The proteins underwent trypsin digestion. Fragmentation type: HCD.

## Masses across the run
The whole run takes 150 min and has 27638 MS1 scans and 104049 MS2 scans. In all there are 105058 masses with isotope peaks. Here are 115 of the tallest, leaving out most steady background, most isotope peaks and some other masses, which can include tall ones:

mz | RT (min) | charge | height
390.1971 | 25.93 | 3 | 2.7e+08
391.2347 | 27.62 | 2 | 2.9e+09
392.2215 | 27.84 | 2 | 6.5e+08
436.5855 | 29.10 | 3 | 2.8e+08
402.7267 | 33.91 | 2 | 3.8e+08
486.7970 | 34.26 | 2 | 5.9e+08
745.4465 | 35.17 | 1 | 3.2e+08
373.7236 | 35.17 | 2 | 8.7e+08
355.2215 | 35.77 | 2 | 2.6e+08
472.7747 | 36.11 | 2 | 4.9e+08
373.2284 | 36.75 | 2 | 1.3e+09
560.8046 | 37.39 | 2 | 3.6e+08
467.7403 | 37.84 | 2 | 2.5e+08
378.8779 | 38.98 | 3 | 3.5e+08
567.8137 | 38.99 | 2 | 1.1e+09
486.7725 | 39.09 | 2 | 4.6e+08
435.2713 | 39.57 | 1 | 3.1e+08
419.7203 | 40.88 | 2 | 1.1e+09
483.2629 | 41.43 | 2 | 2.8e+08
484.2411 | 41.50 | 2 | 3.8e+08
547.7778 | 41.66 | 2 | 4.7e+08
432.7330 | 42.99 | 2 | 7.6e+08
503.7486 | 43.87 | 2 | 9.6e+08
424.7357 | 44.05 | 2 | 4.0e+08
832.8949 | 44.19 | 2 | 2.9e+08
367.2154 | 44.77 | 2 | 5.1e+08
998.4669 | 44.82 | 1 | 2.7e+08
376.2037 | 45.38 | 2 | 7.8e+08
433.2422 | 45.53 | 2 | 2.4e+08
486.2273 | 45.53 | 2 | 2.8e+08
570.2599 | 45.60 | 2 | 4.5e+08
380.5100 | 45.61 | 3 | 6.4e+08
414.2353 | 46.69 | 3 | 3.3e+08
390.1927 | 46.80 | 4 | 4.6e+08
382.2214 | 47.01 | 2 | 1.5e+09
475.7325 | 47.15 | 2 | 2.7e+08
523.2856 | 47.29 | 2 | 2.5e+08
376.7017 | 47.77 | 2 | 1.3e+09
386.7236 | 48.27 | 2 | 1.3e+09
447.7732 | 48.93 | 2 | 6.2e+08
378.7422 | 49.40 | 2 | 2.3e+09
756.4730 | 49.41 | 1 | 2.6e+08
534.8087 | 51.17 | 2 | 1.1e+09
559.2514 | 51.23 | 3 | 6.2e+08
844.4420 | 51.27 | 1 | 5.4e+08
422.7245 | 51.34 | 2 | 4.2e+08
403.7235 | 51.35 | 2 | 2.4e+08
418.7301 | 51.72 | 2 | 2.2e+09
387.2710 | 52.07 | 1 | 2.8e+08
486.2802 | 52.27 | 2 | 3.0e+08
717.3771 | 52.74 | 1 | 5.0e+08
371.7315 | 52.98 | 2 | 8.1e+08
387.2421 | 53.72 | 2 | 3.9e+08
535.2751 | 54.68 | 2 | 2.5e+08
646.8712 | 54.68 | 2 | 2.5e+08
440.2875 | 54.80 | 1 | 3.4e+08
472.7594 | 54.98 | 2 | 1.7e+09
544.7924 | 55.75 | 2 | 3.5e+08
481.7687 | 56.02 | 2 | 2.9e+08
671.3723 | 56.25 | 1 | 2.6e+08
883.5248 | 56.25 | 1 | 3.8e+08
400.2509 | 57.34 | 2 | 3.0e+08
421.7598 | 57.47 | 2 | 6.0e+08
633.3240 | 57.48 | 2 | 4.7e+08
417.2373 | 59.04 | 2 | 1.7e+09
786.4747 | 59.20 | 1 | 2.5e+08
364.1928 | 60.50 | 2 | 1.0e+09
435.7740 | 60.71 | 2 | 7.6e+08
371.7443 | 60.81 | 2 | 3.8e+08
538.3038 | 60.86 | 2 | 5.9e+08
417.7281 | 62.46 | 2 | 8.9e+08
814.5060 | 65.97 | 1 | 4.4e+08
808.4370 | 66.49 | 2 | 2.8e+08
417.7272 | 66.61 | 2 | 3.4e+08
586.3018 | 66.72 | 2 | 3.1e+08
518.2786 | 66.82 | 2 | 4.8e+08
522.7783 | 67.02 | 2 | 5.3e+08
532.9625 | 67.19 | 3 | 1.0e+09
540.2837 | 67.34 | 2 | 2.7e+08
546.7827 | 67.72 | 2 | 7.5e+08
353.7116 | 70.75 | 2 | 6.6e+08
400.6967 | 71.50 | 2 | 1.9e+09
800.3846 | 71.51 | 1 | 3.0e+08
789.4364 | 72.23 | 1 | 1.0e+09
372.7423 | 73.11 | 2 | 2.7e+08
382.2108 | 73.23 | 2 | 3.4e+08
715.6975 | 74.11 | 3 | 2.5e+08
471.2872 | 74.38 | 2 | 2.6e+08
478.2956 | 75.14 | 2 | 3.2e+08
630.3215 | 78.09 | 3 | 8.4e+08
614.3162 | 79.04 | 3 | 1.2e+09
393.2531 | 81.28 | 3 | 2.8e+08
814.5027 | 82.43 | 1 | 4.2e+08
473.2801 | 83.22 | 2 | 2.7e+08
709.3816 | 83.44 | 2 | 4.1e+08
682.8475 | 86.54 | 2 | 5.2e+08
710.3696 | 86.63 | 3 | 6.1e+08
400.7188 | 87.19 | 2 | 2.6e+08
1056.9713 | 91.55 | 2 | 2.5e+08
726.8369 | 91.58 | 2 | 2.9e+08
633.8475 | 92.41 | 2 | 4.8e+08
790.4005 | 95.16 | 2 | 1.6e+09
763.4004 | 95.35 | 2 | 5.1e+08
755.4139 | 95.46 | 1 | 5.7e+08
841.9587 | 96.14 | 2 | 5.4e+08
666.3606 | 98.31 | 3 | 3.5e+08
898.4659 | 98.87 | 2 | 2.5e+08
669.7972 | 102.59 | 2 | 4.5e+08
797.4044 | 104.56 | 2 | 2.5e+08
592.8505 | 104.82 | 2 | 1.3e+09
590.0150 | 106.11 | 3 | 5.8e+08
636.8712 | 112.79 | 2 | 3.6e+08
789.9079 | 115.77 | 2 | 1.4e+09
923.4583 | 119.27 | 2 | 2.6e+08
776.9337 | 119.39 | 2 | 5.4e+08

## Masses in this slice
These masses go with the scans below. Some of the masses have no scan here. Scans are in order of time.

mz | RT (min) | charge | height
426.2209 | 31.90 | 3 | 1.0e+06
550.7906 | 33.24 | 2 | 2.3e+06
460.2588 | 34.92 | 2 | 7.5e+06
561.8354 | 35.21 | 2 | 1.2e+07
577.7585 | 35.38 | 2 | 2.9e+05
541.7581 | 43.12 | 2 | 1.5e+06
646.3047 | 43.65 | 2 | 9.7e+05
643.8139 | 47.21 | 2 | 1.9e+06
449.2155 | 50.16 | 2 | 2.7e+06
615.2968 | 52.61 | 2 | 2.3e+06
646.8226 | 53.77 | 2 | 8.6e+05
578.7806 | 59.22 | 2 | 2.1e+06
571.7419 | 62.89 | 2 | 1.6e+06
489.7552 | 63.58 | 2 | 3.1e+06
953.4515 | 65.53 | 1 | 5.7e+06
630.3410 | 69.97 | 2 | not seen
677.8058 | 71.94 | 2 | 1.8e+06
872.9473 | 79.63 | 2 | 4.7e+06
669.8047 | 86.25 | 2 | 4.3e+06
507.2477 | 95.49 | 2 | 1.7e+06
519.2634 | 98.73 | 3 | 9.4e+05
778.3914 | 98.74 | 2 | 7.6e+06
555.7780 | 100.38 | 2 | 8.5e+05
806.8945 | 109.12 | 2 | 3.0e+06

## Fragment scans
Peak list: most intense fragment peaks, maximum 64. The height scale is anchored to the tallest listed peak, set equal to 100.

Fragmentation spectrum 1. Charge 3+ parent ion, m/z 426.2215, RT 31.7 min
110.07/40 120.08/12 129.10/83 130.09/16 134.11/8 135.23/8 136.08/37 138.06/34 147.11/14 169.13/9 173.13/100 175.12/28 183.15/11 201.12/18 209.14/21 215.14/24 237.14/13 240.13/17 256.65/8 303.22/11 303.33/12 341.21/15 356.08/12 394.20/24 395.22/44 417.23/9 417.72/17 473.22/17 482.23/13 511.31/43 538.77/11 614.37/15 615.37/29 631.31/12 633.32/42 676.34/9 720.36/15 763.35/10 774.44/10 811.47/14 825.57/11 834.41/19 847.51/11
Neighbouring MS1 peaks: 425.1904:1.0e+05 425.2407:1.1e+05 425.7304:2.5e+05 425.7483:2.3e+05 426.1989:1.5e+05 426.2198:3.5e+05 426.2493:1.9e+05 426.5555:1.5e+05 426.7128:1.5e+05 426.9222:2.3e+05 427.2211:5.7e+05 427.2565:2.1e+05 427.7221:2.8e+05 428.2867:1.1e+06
Peptide: SILENSTNDRK
Reliability: secure
Fragment matches: 129.10 (y1-H2O), 130.09 (y1-NH3), 147.11 (y1), 173.13 (a2), 201.12 (b2), 303.22 (y2), 473.22 (y8-H2O(2+)), 482.23 (y8(2+)), 538.77 (y9(2+)), 633.32 (y5), 720.36 (y6), 834.41 (y7)

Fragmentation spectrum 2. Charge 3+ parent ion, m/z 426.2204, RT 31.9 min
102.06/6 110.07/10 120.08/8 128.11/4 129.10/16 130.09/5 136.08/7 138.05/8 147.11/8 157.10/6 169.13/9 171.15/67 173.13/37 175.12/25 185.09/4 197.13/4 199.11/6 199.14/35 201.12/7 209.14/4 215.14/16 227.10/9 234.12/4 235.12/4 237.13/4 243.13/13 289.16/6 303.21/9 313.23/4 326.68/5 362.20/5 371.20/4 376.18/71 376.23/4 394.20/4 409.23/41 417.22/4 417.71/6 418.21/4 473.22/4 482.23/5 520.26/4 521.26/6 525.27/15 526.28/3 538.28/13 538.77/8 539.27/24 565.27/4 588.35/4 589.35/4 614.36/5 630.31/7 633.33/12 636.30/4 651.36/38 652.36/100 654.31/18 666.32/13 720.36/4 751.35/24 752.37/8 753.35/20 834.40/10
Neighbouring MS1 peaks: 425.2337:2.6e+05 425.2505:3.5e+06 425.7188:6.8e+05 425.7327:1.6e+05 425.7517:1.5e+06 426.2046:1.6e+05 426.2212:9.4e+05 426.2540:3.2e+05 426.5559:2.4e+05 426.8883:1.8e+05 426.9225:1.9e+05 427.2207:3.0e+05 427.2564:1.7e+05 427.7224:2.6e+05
The same precursor as scan 1 and at about the same time. The peaks in common include that scan's b2, y1, y2, y5, y7, y8(2+) and y9(2+).
Peptide: SILENSTNDRK
Reliability: secure
Fragment matches: 102.06 (immonium E), 129.10 (y1-H2O), 130.09 (y1-NH3), 147.11 (y1), 173.13 (a2), 201.12 (b2), 303.21 (y2), 473.22 (y8-H2O(2+)), 482.23 (y8(2+)), 538.77 (y9(2+)), 633.33 (y5), 834.40 (y7)

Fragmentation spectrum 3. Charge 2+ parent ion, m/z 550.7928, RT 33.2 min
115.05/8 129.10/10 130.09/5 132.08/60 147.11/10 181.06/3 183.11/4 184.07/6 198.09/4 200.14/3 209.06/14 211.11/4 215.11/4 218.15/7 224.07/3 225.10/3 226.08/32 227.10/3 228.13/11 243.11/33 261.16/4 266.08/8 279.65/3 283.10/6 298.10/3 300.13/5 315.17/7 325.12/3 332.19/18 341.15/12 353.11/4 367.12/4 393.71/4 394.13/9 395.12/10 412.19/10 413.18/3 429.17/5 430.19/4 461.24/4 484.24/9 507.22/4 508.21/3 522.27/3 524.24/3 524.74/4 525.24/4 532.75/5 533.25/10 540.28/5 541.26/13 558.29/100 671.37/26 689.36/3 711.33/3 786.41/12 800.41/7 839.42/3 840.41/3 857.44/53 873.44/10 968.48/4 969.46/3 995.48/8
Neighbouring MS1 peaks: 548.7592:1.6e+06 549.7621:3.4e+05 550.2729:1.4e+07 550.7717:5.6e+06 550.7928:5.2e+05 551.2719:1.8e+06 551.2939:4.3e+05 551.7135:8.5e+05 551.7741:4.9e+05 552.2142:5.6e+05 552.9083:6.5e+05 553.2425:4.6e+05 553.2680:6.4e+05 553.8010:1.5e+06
Peptide: LNSPNSNINK
Reliability: probable
Fragment matches: 129.10 (y1-H2O), 130.09 (y1-NH3), 147.11 (y1), 200.14 (a2), 211.11 (b2-NH3), 228.13 (b2), 261.16 (y2), 279.65 (y5-NH3(2+)), 315.17 (b3), 393.71 (y7(2+)), 558.29 (y5-NH3), 689.36 (y6), 786.41 (y7), 840.41 (b8), 873.44 (y8)
Probably co-isolated: NQGELPENAK [z=2] - 218.15 (y2), 243.11 (b2), 300.13 (b3), 332.19 (y3), 461.24 (y4), 671.37 (y6), 800.41 (y7), 857.44 (y8)

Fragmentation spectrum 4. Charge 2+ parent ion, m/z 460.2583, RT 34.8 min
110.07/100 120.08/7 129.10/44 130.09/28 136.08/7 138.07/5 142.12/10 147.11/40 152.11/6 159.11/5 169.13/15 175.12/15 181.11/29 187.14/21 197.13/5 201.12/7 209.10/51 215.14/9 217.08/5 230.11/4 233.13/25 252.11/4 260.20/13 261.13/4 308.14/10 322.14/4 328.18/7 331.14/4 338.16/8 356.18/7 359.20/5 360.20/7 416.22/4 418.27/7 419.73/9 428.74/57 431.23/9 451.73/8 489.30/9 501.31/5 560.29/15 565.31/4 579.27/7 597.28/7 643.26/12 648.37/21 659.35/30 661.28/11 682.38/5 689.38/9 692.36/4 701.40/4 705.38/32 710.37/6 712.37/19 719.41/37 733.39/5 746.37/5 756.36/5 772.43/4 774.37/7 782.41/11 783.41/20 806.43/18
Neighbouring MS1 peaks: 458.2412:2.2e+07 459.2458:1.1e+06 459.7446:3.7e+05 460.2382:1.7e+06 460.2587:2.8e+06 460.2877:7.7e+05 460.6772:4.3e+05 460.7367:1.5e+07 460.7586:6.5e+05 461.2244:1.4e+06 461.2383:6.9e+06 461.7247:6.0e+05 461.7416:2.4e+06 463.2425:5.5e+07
Peptide: LTSETQLK
Reliability: secure
Fragment matches: 129.10 (y1-H2O), 130.09 (y1-NH3), 147.11 (y1), 187.14 (a2), 197.13 (b2-H2O), 215.14 (b2), 260.20 (y2), 489.30 (y4), 705.38 (y6), 806.43 (y7)

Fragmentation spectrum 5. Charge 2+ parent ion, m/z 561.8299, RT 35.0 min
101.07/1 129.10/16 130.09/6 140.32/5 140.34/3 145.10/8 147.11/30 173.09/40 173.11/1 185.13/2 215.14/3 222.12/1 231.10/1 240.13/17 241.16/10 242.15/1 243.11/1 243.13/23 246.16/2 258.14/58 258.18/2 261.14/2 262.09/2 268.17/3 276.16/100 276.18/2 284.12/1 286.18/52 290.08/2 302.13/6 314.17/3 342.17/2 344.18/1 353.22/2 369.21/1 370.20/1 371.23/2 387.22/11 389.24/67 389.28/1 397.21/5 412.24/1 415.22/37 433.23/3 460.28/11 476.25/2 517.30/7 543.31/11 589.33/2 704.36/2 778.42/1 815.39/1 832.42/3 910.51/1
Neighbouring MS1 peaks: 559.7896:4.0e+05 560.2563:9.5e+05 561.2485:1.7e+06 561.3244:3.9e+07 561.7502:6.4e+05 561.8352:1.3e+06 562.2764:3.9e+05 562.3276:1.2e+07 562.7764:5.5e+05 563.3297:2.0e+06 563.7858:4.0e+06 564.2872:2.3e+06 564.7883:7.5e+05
Peptide: unknown

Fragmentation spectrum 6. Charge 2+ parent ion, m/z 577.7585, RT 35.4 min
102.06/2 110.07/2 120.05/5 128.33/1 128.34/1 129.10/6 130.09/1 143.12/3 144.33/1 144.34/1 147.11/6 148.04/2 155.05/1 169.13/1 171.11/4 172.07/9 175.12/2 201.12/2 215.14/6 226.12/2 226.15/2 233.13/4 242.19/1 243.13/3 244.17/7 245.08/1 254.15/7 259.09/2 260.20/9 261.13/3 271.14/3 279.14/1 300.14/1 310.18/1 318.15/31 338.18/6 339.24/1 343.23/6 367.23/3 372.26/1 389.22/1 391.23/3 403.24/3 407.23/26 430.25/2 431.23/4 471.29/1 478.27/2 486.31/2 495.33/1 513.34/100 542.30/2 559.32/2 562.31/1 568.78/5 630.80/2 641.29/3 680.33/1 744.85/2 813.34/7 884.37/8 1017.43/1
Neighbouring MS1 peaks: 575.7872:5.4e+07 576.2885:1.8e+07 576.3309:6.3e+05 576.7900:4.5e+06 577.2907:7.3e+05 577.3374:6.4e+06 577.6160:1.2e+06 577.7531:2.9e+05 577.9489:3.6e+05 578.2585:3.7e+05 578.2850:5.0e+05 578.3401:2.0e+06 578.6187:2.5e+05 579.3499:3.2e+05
Peptide: GNVAGDSTDYR
Reliability: favoured
Fragment matches: 155.05 (b2-NH3), 172.07 (b2), 175.12 (y1), 271.14 (b3), 338.18 (y2), 641.29 (y5), 813.34 (y7), 884.37 (y8)

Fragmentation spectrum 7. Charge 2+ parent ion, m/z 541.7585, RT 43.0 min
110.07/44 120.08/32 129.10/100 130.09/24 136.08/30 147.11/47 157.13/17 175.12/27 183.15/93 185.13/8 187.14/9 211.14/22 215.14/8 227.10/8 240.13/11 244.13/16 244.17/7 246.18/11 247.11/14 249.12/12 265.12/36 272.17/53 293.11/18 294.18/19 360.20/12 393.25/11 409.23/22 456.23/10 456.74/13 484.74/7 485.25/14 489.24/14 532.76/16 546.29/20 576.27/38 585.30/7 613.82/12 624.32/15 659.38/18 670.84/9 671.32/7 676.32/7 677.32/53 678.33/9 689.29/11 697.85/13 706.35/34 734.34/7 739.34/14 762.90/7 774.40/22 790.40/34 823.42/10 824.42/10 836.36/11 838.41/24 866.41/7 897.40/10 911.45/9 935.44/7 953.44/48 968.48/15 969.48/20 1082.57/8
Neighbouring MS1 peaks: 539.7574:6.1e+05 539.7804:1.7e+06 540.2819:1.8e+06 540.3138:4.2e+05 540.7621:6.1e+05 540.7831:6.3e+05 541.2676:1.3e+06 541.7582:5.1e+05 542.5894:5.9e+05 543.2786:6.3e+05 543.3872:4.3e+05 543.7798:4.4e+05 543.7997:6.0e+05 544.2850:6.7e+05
Peptide: EYLTSEANR
Reliability: secure
Fragment matches: 136.08 (immonium Y), 175.12 (y1), 265.12 (a2), 293.11 (b2), 360.20 (y3), 489.24 (y4), 532.76 (p-H2O(2+)), 576.27 (y5), 677.32 (y6), 790.40 (y7)

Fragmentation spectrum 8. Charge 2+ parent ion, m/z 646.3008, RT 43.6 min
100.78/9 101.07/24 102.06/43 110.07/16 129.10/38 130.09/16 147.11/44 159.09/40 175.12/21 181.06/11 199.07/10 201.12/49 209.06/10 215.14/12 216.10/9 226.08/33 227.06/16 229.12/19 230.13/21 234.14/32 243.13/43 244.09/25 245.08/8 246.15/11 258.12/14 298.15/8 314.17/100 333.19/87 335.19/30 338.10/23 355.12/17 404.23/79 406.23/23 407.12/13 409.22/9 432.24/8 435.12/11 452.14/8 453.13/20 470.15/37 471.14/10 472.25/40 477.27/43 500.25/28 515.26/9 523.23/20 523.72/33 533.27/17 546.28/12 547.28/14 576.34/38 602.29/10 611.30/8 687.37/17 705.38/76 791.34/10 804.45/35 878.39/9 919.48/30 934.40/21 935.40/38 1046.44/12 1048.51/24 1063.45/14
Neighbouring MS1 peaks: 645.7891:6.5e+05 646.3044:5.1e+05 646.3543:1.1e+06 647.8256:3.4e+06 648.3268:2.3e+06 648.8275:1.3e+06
Peptide: ENEDVEVAATSK
Reliability: secure
Fragment matches: 102.06 (a1), 129.10 (y1-H2O), 130.09 (y1-NH3), 147.11 (y1), 216.10 (a2), 226.08 (b2-H2O), 227.06 (b2-NH3), 234.14 (y2), 244.09 (b2), 335.19 (y3), 355.12 (b3-H2O), 406.23 (y4), 470.15 (b4-H2O), 471.14 (b4-NH3), 477.27 (y5), 576.34 (y6), 687.37 (y7-H2O), 705.38 (y7), 804.45 (y8), 919.48 (y9), 1048.51 (y10)

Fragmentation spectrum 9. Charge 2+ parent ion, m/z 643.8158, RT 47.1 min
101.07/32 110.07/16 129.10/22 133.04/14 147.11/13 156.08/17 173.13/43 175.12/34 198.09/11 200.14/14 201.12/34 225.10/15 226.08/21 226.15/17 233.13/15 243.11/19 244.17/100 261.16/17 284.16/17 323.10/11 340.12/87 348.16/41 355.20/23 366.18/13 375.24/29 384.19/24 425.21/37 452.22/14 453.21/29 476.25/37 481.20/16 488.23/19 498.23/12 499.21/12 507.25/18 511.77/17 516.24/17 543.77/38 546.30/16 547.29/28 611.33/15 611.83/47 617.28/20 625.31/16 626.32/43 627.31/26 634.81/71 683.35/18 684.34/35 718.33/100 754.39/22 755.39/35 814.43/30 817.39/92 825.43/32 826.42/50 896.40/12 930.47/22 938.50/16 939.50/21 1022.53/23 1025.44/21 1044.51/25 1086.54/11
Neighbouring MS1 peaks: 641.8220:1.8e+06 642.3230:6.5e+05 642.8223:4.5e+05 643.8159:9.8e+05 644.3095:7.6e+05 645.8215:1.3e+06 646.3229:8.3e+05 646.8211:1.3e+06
Peptide: QNNLVTEDEPK
Reliability: secure
Fragment matches: 101.07 (a1), 129.10 (y1-H2O), 147.11 (y1), 173.13 (internal-VT-CO), 201.12 (internal-VT), 225.10 (b2-H2O), 226.08 (b2-NH3), 226.15 (y2-H2O), 243.11 (b2), 244.17 (y2), 340.12 (b3-NH3), 355.20 (y3-H2O), 452.22 (b4-H2O), 453.21 (b4-NH3), 488.23 (y4), 617.28 (y5), 634.81 (p-H2O(2+)), 718.33 (y6), 817.39 (y7), 896.40 (b8-H2O), 930.47 (y8), 1025.44 (b9-H2O), 1044.51 (y9)

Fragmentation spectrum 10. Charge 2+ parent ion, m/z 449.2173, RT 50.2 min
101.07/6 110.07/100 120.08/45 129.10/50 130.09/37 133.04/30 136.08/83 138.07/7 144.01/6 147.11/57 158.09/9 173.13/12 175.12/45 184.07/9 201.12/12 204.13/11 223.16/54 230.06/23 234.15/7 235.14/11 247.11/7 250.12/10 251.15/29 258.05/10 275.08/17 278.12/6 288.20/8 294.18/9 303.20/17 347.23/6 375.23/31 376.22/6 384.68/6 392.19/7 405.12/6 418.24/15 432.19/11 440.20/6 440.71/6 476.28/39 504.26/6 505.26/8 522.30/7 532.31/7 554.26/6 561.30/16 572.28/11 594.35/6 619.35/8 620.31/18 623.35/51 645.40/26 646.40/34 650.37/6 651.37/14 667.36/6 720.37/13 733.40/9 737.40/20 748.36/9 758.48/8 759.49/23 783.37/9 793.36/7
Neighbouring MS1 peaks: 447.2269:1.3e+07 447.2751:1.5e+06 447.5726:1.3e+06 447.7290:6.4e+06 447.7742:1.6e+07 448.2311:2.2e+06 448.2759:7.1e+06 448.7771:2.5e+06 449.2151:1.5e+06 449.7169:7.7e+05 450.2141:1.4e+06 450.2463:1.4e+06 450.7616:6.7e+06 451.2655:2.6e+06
Peptide: C[Carbamidomethyl]NFTSIR
Reliability: secure
Fragment matches: 120.08 (immonium F), 133.04 (a1), 158.09 (y1-NH3), 175.12 (y1), 258.05 (b2-NH3), 275.08 (b2), 288.20 (y2), 375.23 (y3), 405.12 (b3-NH3), 440.20 (p-H2O(2+)), 440.71 (p-NH3(2+)), 476.28 (y4), 623.35 (y5), 720.37 (y6-NH3), 737.40 (y6)

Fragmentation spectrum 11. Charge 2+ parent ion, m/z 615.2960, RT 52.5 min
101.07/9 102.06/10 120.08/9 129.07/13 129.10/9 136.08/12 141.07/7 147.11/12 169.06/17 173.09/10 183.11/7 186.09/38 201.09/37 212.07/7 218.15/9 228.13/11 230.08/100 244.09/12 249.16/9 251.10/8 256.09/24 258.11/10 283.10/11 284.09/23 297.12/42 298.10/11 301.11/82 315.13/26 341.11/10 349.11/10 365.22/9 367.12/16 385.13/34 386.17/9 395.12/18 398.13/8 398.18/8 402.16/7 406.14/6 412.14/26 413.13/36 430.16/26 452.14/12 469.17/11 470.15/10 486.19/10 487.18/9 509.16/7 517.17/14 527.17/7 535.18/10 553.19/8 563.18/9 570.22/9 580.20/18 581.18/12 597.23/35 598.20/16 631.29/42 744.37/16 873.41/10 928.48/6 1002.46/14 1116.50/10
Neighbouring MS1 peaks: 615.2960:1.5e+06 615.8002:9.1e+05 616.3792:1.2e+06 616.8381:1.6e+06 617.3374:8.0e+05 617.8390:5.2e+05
Peptide: INEELPEEEK
Reliability: probable
Fragment matches: 102.06 (immonium E), 129.10 (y1-H2O), 147.11 (y1), 228.13 (b2), 631.29 (y5), 744.37 (y6), 873.41 (y7), 1002.46 (y8), 1116.50 (y9)

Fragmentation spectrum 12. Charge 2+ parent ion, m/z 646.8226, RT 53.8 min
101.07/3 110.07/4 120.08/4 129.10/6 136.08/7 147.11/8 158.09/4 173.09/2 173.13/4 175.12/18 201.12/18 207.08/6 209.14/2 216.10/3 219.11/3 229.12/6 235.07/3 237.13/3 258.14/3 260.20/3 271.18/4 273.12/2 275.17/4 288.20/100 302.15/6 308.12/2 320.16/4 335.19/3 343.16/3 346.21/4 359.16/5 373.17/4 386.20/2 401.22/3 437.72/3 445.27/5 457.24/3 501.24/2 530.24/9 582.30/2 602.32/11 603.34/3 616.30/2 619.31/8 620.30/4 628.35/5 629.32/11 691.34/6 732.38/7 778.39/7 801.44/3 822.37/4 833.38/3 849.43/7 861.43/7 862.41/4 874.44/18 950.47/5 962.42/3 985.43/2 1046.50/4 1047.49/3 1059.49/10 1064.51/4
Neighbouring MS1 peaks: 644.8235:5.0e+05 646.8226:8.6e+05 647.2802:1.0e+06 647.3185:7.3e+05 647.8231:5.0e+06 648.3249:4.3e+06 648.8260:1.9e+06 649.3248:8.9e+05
Peptide: DLNTASNLETSK
Reliability: secure
Fragment matches: 129.10 (y1-H2O), 147.11 (y1), 201.12 (a2), 229.12 (b2), 335.19 (y3), 343.16 (b3), 778.39 (y7), 849.43 (y8), 950.47 (y9), 1046.50 (y10-H2O), 1047.49 (y10-NH3), 1059.49 (b10), 1064.51 (y10)

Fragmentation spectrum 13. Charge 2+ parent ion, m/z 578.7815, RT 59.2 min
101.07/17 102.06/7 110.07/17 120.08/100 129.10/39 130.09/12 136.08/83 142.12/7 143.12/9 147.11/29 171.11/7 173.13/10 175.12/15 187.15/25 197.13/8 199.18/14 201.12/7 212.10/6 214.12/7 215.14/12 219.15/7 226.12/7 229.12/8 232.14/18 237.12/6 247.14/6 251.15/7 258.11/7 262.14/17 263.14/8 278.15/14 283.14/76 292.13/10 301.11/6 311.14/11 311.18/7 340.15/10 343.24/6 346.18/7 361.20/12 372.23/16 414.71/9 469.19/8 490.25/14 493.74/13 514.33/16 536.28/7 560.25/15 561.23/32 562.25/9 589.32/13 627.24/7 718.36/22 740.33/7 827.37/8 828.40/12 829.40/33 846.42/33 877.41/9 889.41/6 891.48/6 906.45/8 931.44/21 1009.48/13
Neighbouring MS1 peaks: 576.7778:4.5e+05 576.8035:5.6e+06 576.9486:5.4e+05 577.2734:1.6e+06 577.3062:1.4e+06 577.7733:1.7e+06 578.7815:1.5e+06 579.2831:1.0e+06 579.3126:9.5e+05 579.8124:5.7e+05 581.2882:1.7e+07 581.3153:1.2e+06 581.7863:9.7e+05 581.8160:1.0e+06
Peptide: FYQEVEVDK
Reliability: secure
Fragment matches: 101.07 (immonium Q), 102.06 (immonium E), 120.08 (immonium F), 129.10 (y1-H2O), 130.09 (y1-NH3), 136.08 (immonium Y), 147.11 (y1), 201.12 (internal-EV-CO), 229.12 (internal-EV), 258.11 (internal-QE), 262.14 (y2), 283.14 (a2), 292.13 (internal-YQ), 311.14 (b2), 361.20 (y3), 414.71 (y7-H2O(2+)), 490.25 (y4), 589.32 (y5), 718.36 (y6), 828.40 (y7-H2O), 829.40 (y7-NH3), 846.42 (y7), 877.41 (b7-H2O), 1009.48 (y8)

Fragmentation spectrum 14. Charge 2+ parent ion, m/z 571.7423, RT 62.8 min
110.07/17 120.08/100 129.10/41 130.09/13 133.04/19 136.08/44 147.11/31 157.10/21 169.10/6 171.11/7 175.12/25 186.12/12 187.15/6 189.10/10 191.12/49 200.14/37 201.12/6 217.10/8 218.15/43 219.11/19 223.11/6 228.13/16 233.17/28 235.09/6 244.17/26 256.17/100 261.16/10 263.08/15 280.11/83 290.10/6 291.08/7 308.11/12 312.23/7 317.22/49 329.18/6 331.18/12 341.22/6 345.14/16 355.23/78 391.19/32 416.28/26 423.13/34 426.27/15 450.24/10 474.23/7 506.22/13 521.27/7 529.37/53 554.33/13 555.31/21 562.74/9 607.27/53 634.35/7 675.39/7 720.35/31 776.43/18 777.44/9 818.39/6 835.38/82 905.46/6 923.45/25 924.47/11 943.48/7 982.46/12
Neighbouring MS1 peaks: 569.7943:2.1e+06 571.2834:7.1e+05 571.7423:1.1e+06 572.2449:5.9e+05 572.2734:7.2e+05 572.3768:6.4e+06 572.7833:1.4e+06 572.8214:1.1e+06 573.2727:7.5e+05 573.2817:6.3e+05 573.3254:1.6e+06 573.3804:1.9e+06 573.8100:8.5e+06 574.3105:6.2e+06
Peptide: C[Carbamidomethyl]FDITDSER
Reliability: secure
Fragment matches: 120.08 (immonium F), 133.04 (a1), 175.12 (y1), 280.11 (a2), 290.10 (b2-H2O), 308.11 (b2), 391.19 (y3), 423.13 (b3), 506.22 (y4), 562.74 (p-H2O(2+)), 607.27 (y5), 720.35 (y6), 835.38 (y7), 982.46 (y8)

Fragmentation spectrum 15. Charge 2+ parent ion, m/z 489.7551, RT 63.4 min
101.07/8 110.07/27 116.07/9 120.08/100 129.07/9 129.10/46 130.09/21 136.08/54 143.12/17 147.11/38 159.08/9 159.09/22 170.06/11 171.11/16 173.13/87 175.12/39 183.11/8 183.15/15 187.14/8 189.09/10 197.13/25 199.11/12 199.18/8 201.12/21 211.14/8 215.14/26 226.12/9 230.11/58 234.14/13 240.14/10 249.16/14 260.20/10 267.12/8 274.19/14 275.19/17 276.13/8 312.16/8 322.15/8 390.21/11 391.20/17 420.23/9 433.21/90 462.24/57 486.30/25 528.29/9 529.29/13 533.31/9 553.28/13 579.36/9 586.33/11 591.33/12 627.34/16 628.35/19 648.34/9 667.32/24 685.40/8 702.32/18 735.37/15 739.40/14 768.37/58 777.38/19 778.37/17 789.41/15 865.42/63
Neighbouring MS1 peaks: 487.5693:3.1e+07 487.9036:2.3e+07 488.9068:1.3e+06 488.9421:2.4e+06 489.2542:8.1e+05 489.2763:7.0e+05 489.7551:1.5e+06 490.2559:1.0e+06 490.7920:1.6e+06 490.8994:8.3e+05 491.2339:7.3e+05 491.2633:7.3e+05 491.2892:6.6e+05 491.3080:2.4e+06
Peptide: IPTNYGWK
Reliability: secure
Fragment matches: 129.10 (y1-H2O), 130.09 (y1-NH3), 136.08 (immonium Y), 147.11 (y1), 159.09 (immonium W), 183.15 (a2), 211.14 (b2), 390.21 (y3), 433.21 (y7(2+)), 553.28 (y4), 667.32 (y5), 768.37 (y6), 865.42 (y7)

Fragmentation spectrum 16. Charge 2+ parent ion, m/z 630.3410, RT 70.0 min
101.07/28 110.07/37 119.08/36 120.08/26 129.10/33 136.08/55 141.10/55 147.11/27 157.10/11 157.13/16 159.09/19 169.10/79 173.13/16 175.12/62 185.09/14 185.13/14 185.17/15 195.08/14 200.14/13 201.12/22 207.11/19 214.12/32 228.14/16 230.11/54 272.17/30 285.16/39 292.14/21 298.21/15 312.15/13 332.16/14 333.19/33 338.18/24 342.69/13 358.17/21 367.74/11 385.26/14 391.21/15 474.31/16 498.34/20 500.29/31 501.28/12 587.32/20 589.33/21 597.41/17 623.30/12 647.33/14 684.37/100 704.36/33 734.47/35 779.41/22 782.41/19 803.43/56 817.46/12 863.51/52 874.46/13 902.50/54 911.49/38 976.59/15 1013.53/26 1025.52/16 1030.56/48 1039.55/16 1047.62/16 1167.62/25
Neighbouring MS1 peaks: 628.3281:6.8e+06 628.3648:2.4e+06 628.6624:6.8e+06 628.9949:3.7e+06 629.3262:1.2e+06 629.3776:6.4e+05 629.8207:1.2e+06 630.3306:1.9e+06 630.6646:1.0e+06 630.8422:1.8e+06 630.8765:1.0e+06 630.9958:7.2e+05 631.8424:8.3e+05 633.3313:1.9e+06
Peptide: TQQVVDDVLSR
Reliability: probable
Fragment matches: 101.07 (immonium Q), 175.12 (y1), 230.11 (b2), 358.17 (b3), 474.31 (y4), 589.33 (y5), 704.36 (y6), 803.43 (y7), 902.50 (y8), 1013.53 (y9-NH3), 1030.56 (y9)

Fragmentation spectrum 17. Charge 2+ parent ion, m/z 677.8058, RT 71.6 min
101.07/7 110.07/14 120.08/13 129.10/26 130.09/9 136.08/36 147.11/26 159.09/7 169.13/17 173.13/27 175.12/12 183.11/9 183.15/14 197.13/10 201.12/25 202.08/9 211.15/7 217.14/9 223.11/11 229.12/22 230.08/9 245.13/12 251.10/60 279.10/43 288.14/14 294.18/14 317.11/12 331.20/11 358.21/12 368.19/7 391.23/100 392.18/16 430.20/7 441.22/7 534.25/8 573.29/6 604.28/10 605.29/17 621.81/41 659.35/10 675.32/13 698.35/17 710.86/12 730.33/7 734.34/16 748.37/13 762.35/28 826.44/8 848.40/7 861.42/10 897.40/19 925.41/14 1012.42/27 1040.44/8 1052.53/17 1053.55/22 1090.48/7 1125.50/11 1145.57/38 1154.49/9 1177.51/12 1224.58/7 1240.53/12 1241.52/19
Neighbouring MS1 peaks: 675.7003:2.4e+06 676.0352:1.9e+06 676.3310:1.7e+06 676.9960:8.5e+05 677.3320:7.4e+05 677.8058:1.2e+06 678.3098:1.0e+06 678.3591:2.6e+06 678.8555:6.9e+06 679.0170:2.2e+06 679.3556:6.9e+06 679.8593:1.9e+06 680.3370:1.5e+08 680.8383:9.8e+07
Peptide: ISNDYSAYM[Oxidation]FK
Reliability: secure
Fragment matches: 120.08 (immonium F), 129.10 (y1-H2O), 130.09 (y1-NH3), 136.08 (immonium Y), 147.11 (y1), 173.13 (a2), 183.11 (b2-H2O), 201.12 (b2), 294.18 (y2), 317.11 (internal-SND), 430.20 (b4), 441.22 (y3), 604.28 (y4), 675.32 (y5), 698.35 (y6-CH4SO), 762.35 (y6), 861.42 (y7-CH4SO), 925.41 (y7), 1040.44 (y8), 1090.48 (y9-CH4SO), 1154.49 (y9), 1241.52 (y10)

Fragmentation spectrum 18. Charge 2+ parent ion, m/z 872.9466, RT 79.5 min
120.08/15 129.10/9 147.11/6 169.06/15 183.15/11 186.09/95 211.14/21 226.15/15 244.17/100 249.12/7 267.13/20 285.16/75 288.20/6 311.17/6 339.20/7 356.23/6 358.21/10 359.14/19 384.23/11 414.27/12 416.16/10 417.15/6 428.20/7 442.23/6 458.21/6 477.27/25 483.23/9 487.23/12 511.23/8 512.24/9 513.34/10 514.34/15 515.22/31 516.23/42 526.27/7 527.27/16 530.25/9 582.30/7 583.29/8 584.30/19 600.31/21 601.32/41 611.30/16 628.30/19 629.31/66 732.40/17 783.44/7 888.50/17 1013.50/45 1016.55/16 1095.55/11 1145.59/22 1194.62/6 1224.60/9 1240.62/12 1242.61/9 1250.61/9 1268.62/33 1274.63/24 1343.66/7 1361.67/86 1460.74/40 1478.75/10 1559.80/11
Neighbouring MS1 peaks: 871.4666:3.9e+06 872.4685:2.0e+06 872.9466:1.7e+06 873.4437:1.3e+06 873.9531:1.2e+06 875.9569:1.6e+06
Peptide: GQVVSEEQRPGTPLFT
Reliability: secure
Fragment matches: 120.08 (immonium F), 169.06 (b2-NH3), 183.15 (internal-PL-CO), 186.09 (b2), 211.14 (internal-PL), 249.12 (y2-H2O), 267.13 (y2), 285.16 (b3), 356.23 (a4), 358.21 (internal-PLF), 384.23 (b4), 477.27 (y4), 584.30 (b11(2+)), 629.31 (y11-NH3(2+)), 732.40 (y7), 888.50 (y8), 1013.50 (b9), 1016.55 (y9), 1145.59 (y10), 1240.62 (a12), 1250.61 (b12-H2O), 1268.62 (b12), 1274.63 (y11), 1343.66 (y12-H2O), 1361.67 (y12), 1460.74 (y13), 1478.75 (b14), 1559.80 (y14)

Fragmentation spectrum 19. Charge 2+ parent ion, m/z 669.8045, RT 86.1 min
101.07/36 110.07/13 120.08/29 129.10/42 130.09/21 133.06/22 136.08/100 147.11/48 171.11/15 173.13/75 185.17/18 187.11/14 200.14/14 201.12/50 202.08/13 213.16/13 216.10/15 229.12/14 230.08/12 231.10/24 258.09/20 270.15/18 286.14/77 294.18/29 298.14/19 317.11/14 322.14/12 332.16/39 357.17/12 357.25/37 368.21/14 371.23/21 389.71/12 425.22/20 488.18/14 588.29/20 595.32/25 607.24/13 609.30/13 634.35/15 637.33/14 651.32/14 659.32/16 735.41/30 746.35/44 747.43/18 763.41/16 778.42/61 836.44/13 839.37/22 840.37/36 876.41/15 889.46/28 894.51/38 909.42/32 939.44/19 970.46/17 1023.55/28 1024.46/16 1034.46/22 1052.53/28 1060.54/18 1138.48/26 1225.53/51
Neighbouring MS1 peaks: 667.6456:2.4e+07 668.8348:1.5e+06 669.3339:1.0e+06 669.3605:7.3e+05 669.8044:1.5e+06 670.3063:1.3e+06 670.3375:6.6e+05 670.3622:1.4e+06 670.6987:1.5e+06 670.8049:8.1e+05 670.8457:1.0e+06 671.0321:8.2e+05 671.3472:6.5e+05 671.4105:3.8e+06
Relative to scan 17, the neutral mass is about 16.00 Da lighter. Shared peaks include that scan's b2, y1 and y2. Shifted by that mass: scan 17's y3 to 425.22, y4 to 588.29, y5 to 659.32, y6 to 746.35, y7 to 909.42.
Peptide: ISNDYSAYMFK
Reliability: secure
Fragment matches: 120.08 (immonium F), 129.10 (y1-H2O), 130.09 (y1-NH3), 136.08 (immonium Y), 147.11 (y1), 173.13 (a2), 201.12 (b2), 294.18 (y2), 298.14 (b3-NH3), 317.11 (internal-SND), 322.14 (internal-YSA), 425.22 (y3), 588.29 (y4), 659.32 (y5), 746.35 (y6), 909.42 (y7), 1138.48 (y9), 1225.53 (y10)

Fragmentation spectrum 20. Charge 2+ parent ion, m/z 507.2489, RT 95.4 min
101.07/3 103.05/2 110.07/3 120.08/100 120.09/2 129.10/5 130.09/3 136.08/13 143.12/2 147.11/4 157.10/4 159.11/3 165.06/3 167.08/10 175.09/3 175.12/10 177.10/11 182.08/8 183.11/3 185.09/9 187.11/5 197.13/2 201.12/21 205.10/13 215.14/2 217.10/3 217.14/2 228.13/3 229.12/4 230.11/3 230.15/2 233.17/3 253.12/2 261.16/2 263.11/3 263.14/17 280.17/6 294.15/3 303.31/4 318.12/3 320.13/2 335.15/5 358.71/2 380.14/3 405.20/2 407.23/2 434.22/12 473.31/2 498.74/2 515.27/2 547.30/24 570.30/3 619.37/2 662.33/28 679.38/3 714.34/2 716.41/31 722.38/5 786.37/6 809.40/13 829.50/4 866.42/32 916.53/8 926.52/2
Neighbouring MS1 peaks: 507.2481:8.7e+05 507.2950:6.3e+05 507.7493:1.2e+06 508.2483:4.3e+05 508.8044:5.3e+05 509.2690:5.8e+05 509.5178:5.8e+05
Peptide: FGFDLVC[Carbamidomethyl]R
Reliability: secure
Fragment matches: 120.08 (immonium F), 175.12 (y1), 177.10 (a2), 201.12 (internal-DL-CO), 205.10 (b2), 229.12 (internal-DL), 318.12 (y2-NH3), 320.13 (internal-GFD), 335.15 (y2), 405.20 (y6(2+)), 434.22 (y3), 498.74 (p-NH3(2+)), 547.30 (y4), 662.33 (y5), 809.40 (y6), 866.42 (y7)

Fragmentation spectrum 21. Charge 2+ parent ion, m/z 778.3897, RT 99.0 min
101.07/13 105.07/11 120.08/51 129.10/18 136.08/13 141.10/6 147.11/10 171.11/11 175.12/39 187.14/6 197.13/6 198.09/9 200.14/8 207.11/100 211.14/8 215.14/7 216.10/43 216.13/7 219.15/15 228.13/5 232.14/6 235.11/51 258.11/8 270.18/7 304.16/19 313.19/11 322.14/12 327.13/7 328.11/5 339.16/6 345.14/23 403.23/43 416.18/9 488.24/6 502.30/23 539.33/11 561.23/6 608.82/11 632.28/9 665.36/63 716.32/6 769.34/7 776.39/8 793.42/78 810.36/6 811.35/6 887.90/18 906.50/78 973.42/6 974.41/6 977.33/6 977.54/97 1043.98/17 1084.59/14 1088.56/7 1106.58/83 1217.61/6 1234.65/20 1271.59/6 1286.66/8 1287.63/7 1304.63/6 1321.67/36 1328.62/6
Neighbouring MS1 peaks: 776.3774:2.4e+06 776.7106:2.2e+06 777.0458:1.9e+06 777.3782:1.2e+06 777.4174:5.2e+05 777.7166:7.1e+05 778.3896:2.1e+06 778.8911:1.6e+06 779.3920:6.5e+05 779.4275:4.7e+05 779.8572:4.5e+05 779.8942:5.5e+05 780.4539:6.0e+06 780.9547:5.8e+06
Peptide: SFSQEALQYVVER
Reliability: secure
Fragment matches: 101.07 (immonium Q), 120.08 (immonium F), 136.08 (immonium Y), 175.12 (y1), 198.09 (internal-SQ-H2O), 207.11 (a2), 216.10 (internal-SQ), 235.11 (b2), 258.11 (internal-QE), 304.16 (y2), 313.19 (internal-ALQ), 322.14 (b3), 327.13 (internal-SQE-H2O), 345.14 (internal-SQE), 403.23 (y3), 416.18 (internal-SQEA), 502.30 (y4), 561.23 (b5-H2O), 608.82 (y10-H2O(2+)), 665.36 (y5), 776.39 (y6-NH3), 793.42 (y6), 906.50 (y7), 977.54 (y8), 1106.58 (y9), 1217.61 (y10-NH3), 1234.65 (y10), 1321.67 (y11)

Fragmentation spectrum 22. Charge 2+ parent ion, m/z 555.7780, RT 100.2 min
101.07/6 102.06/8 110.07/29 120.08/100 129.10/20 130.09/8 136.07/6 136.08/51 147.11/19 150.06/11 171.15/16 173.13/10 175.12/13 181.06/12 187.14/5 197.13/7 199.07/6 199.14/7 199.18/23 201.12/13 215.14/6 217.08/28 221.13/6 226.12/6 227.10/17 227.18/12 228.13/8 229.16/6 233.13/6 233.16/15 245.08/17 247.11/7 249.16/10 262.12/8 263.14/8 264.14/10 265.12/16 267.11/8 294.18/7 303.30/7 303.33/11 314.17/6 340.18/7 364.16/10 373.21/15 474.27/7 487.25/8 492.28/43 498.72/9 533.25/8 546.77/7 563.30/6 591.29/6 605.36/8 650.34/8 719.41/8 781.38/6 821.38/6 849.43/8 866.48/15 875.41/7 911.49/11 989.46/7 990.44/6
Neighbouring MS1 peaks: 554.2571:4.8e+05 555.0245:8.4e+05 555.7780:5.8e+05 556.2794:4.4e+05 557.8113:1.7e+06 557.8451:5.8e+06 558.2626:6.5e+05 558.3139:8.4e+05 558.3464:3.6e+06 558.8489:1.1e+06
Peptide: DEFNIPTFK
Reliability: secure
Fragment matches: 102.06 (immonium E), 120.08 (immonium F), 129.10 (y1-H2O), 130.09 (y1-NH3), 147.11 (y1), 217.08 (a2), 245.08 (b2), 294.18 (y2), 474.27 (y4-H2O), 492.28 (y4), 546.77 (p-H2O(2+)), 605.36 (y5), 719.41 (y6), 866.48 (y7)

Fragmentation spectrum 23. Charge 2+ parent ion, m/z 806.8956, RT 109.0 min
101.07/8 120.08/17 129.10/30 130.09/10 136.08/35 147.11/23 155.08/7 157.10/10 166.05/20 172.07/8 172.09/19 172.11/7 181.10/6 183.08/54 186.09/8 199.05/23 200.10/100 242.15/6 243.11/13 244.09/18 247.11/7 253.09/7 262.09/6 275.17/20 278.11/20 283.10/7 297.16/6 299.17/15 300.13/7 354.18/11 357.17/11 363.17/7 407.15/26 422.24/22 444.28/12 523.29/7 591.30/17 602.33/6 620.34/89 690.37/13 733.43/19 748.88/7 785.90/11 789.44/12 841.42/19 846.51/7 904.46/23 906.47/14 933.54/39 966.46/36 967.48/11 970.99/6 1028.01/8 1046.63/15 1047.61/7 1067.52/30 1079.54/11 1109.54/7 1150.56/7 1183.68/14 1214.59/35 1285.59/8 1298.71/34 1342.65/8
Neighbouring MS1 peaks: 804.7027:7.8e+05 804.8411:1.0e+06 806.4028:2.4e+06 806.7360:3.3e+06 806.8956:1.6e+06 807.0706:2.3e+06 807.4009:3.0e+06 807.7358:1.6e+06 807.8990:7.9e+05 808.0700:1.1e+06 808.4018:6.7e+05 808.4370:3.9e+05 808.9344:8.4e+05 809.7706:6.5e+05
Peptide: GVNGAFYDVVSDIEK
Reliability: secure
Fragment matches: 120.08 (immonium F), 129.10 (a2), 130.09 (y1-NH3), 136.08 (immonium Y), 147.11 (y1), 157.10 (b2), 243.11 (internal-NGA), 591.30 (y5), 690.37 (y6), 789.44 (y7), 904.46 (y8), 1067.52 (y9), 1109.54 (b11), 1214.59 (y10), 1342.65 (y12)

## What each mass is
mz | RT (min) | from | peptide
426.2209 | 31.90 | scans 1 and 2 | SILENSTNDRK
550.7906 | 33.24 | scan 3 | LNSPNSNINK
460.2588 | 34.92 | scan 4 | LTSETQLK
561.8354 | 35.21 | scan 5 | unknown
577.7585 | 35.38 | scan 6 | GNVAGDSTDYR (uncertain)
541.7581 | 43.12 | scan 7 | EYLTSEANR
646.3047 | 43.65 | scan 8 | ENEDVEVAATSK
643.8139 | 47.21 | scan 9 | QNNLVTEDEPK
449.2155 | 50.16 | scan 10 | C[Carbamidomethyl]NFTSIR
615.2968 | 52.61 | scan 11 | INEELPEEEK
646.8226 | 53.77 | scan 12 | DLNTASNLETSK
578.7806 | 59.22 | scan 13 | FYQEVEVDK
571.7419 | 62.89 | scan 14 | C[Carbamidomethyl]FDITDSER
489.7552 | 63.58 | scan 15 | IPTNYGWK
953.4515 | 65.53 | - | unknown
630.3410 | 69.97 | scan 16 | TQQVVDDVLSR
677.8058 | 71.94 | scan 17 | ISNDYSAYM[Oxidation]FK
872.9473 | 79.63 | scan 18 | GQVVSEEQRPGTPLFT
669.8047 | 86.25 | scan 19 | ISNDYSAYMFK
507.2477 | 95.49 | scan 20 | FGFDLVC[Carbamidomethyl]R
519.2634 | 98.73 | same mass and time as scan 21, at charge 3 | SFSQEALQYVVER
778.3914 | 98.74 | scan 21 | SFSQEALQYVVER
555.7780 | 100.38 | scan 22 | DEFNIPTFK
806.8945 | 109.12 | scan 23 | GVNGAFYDVVSDIEK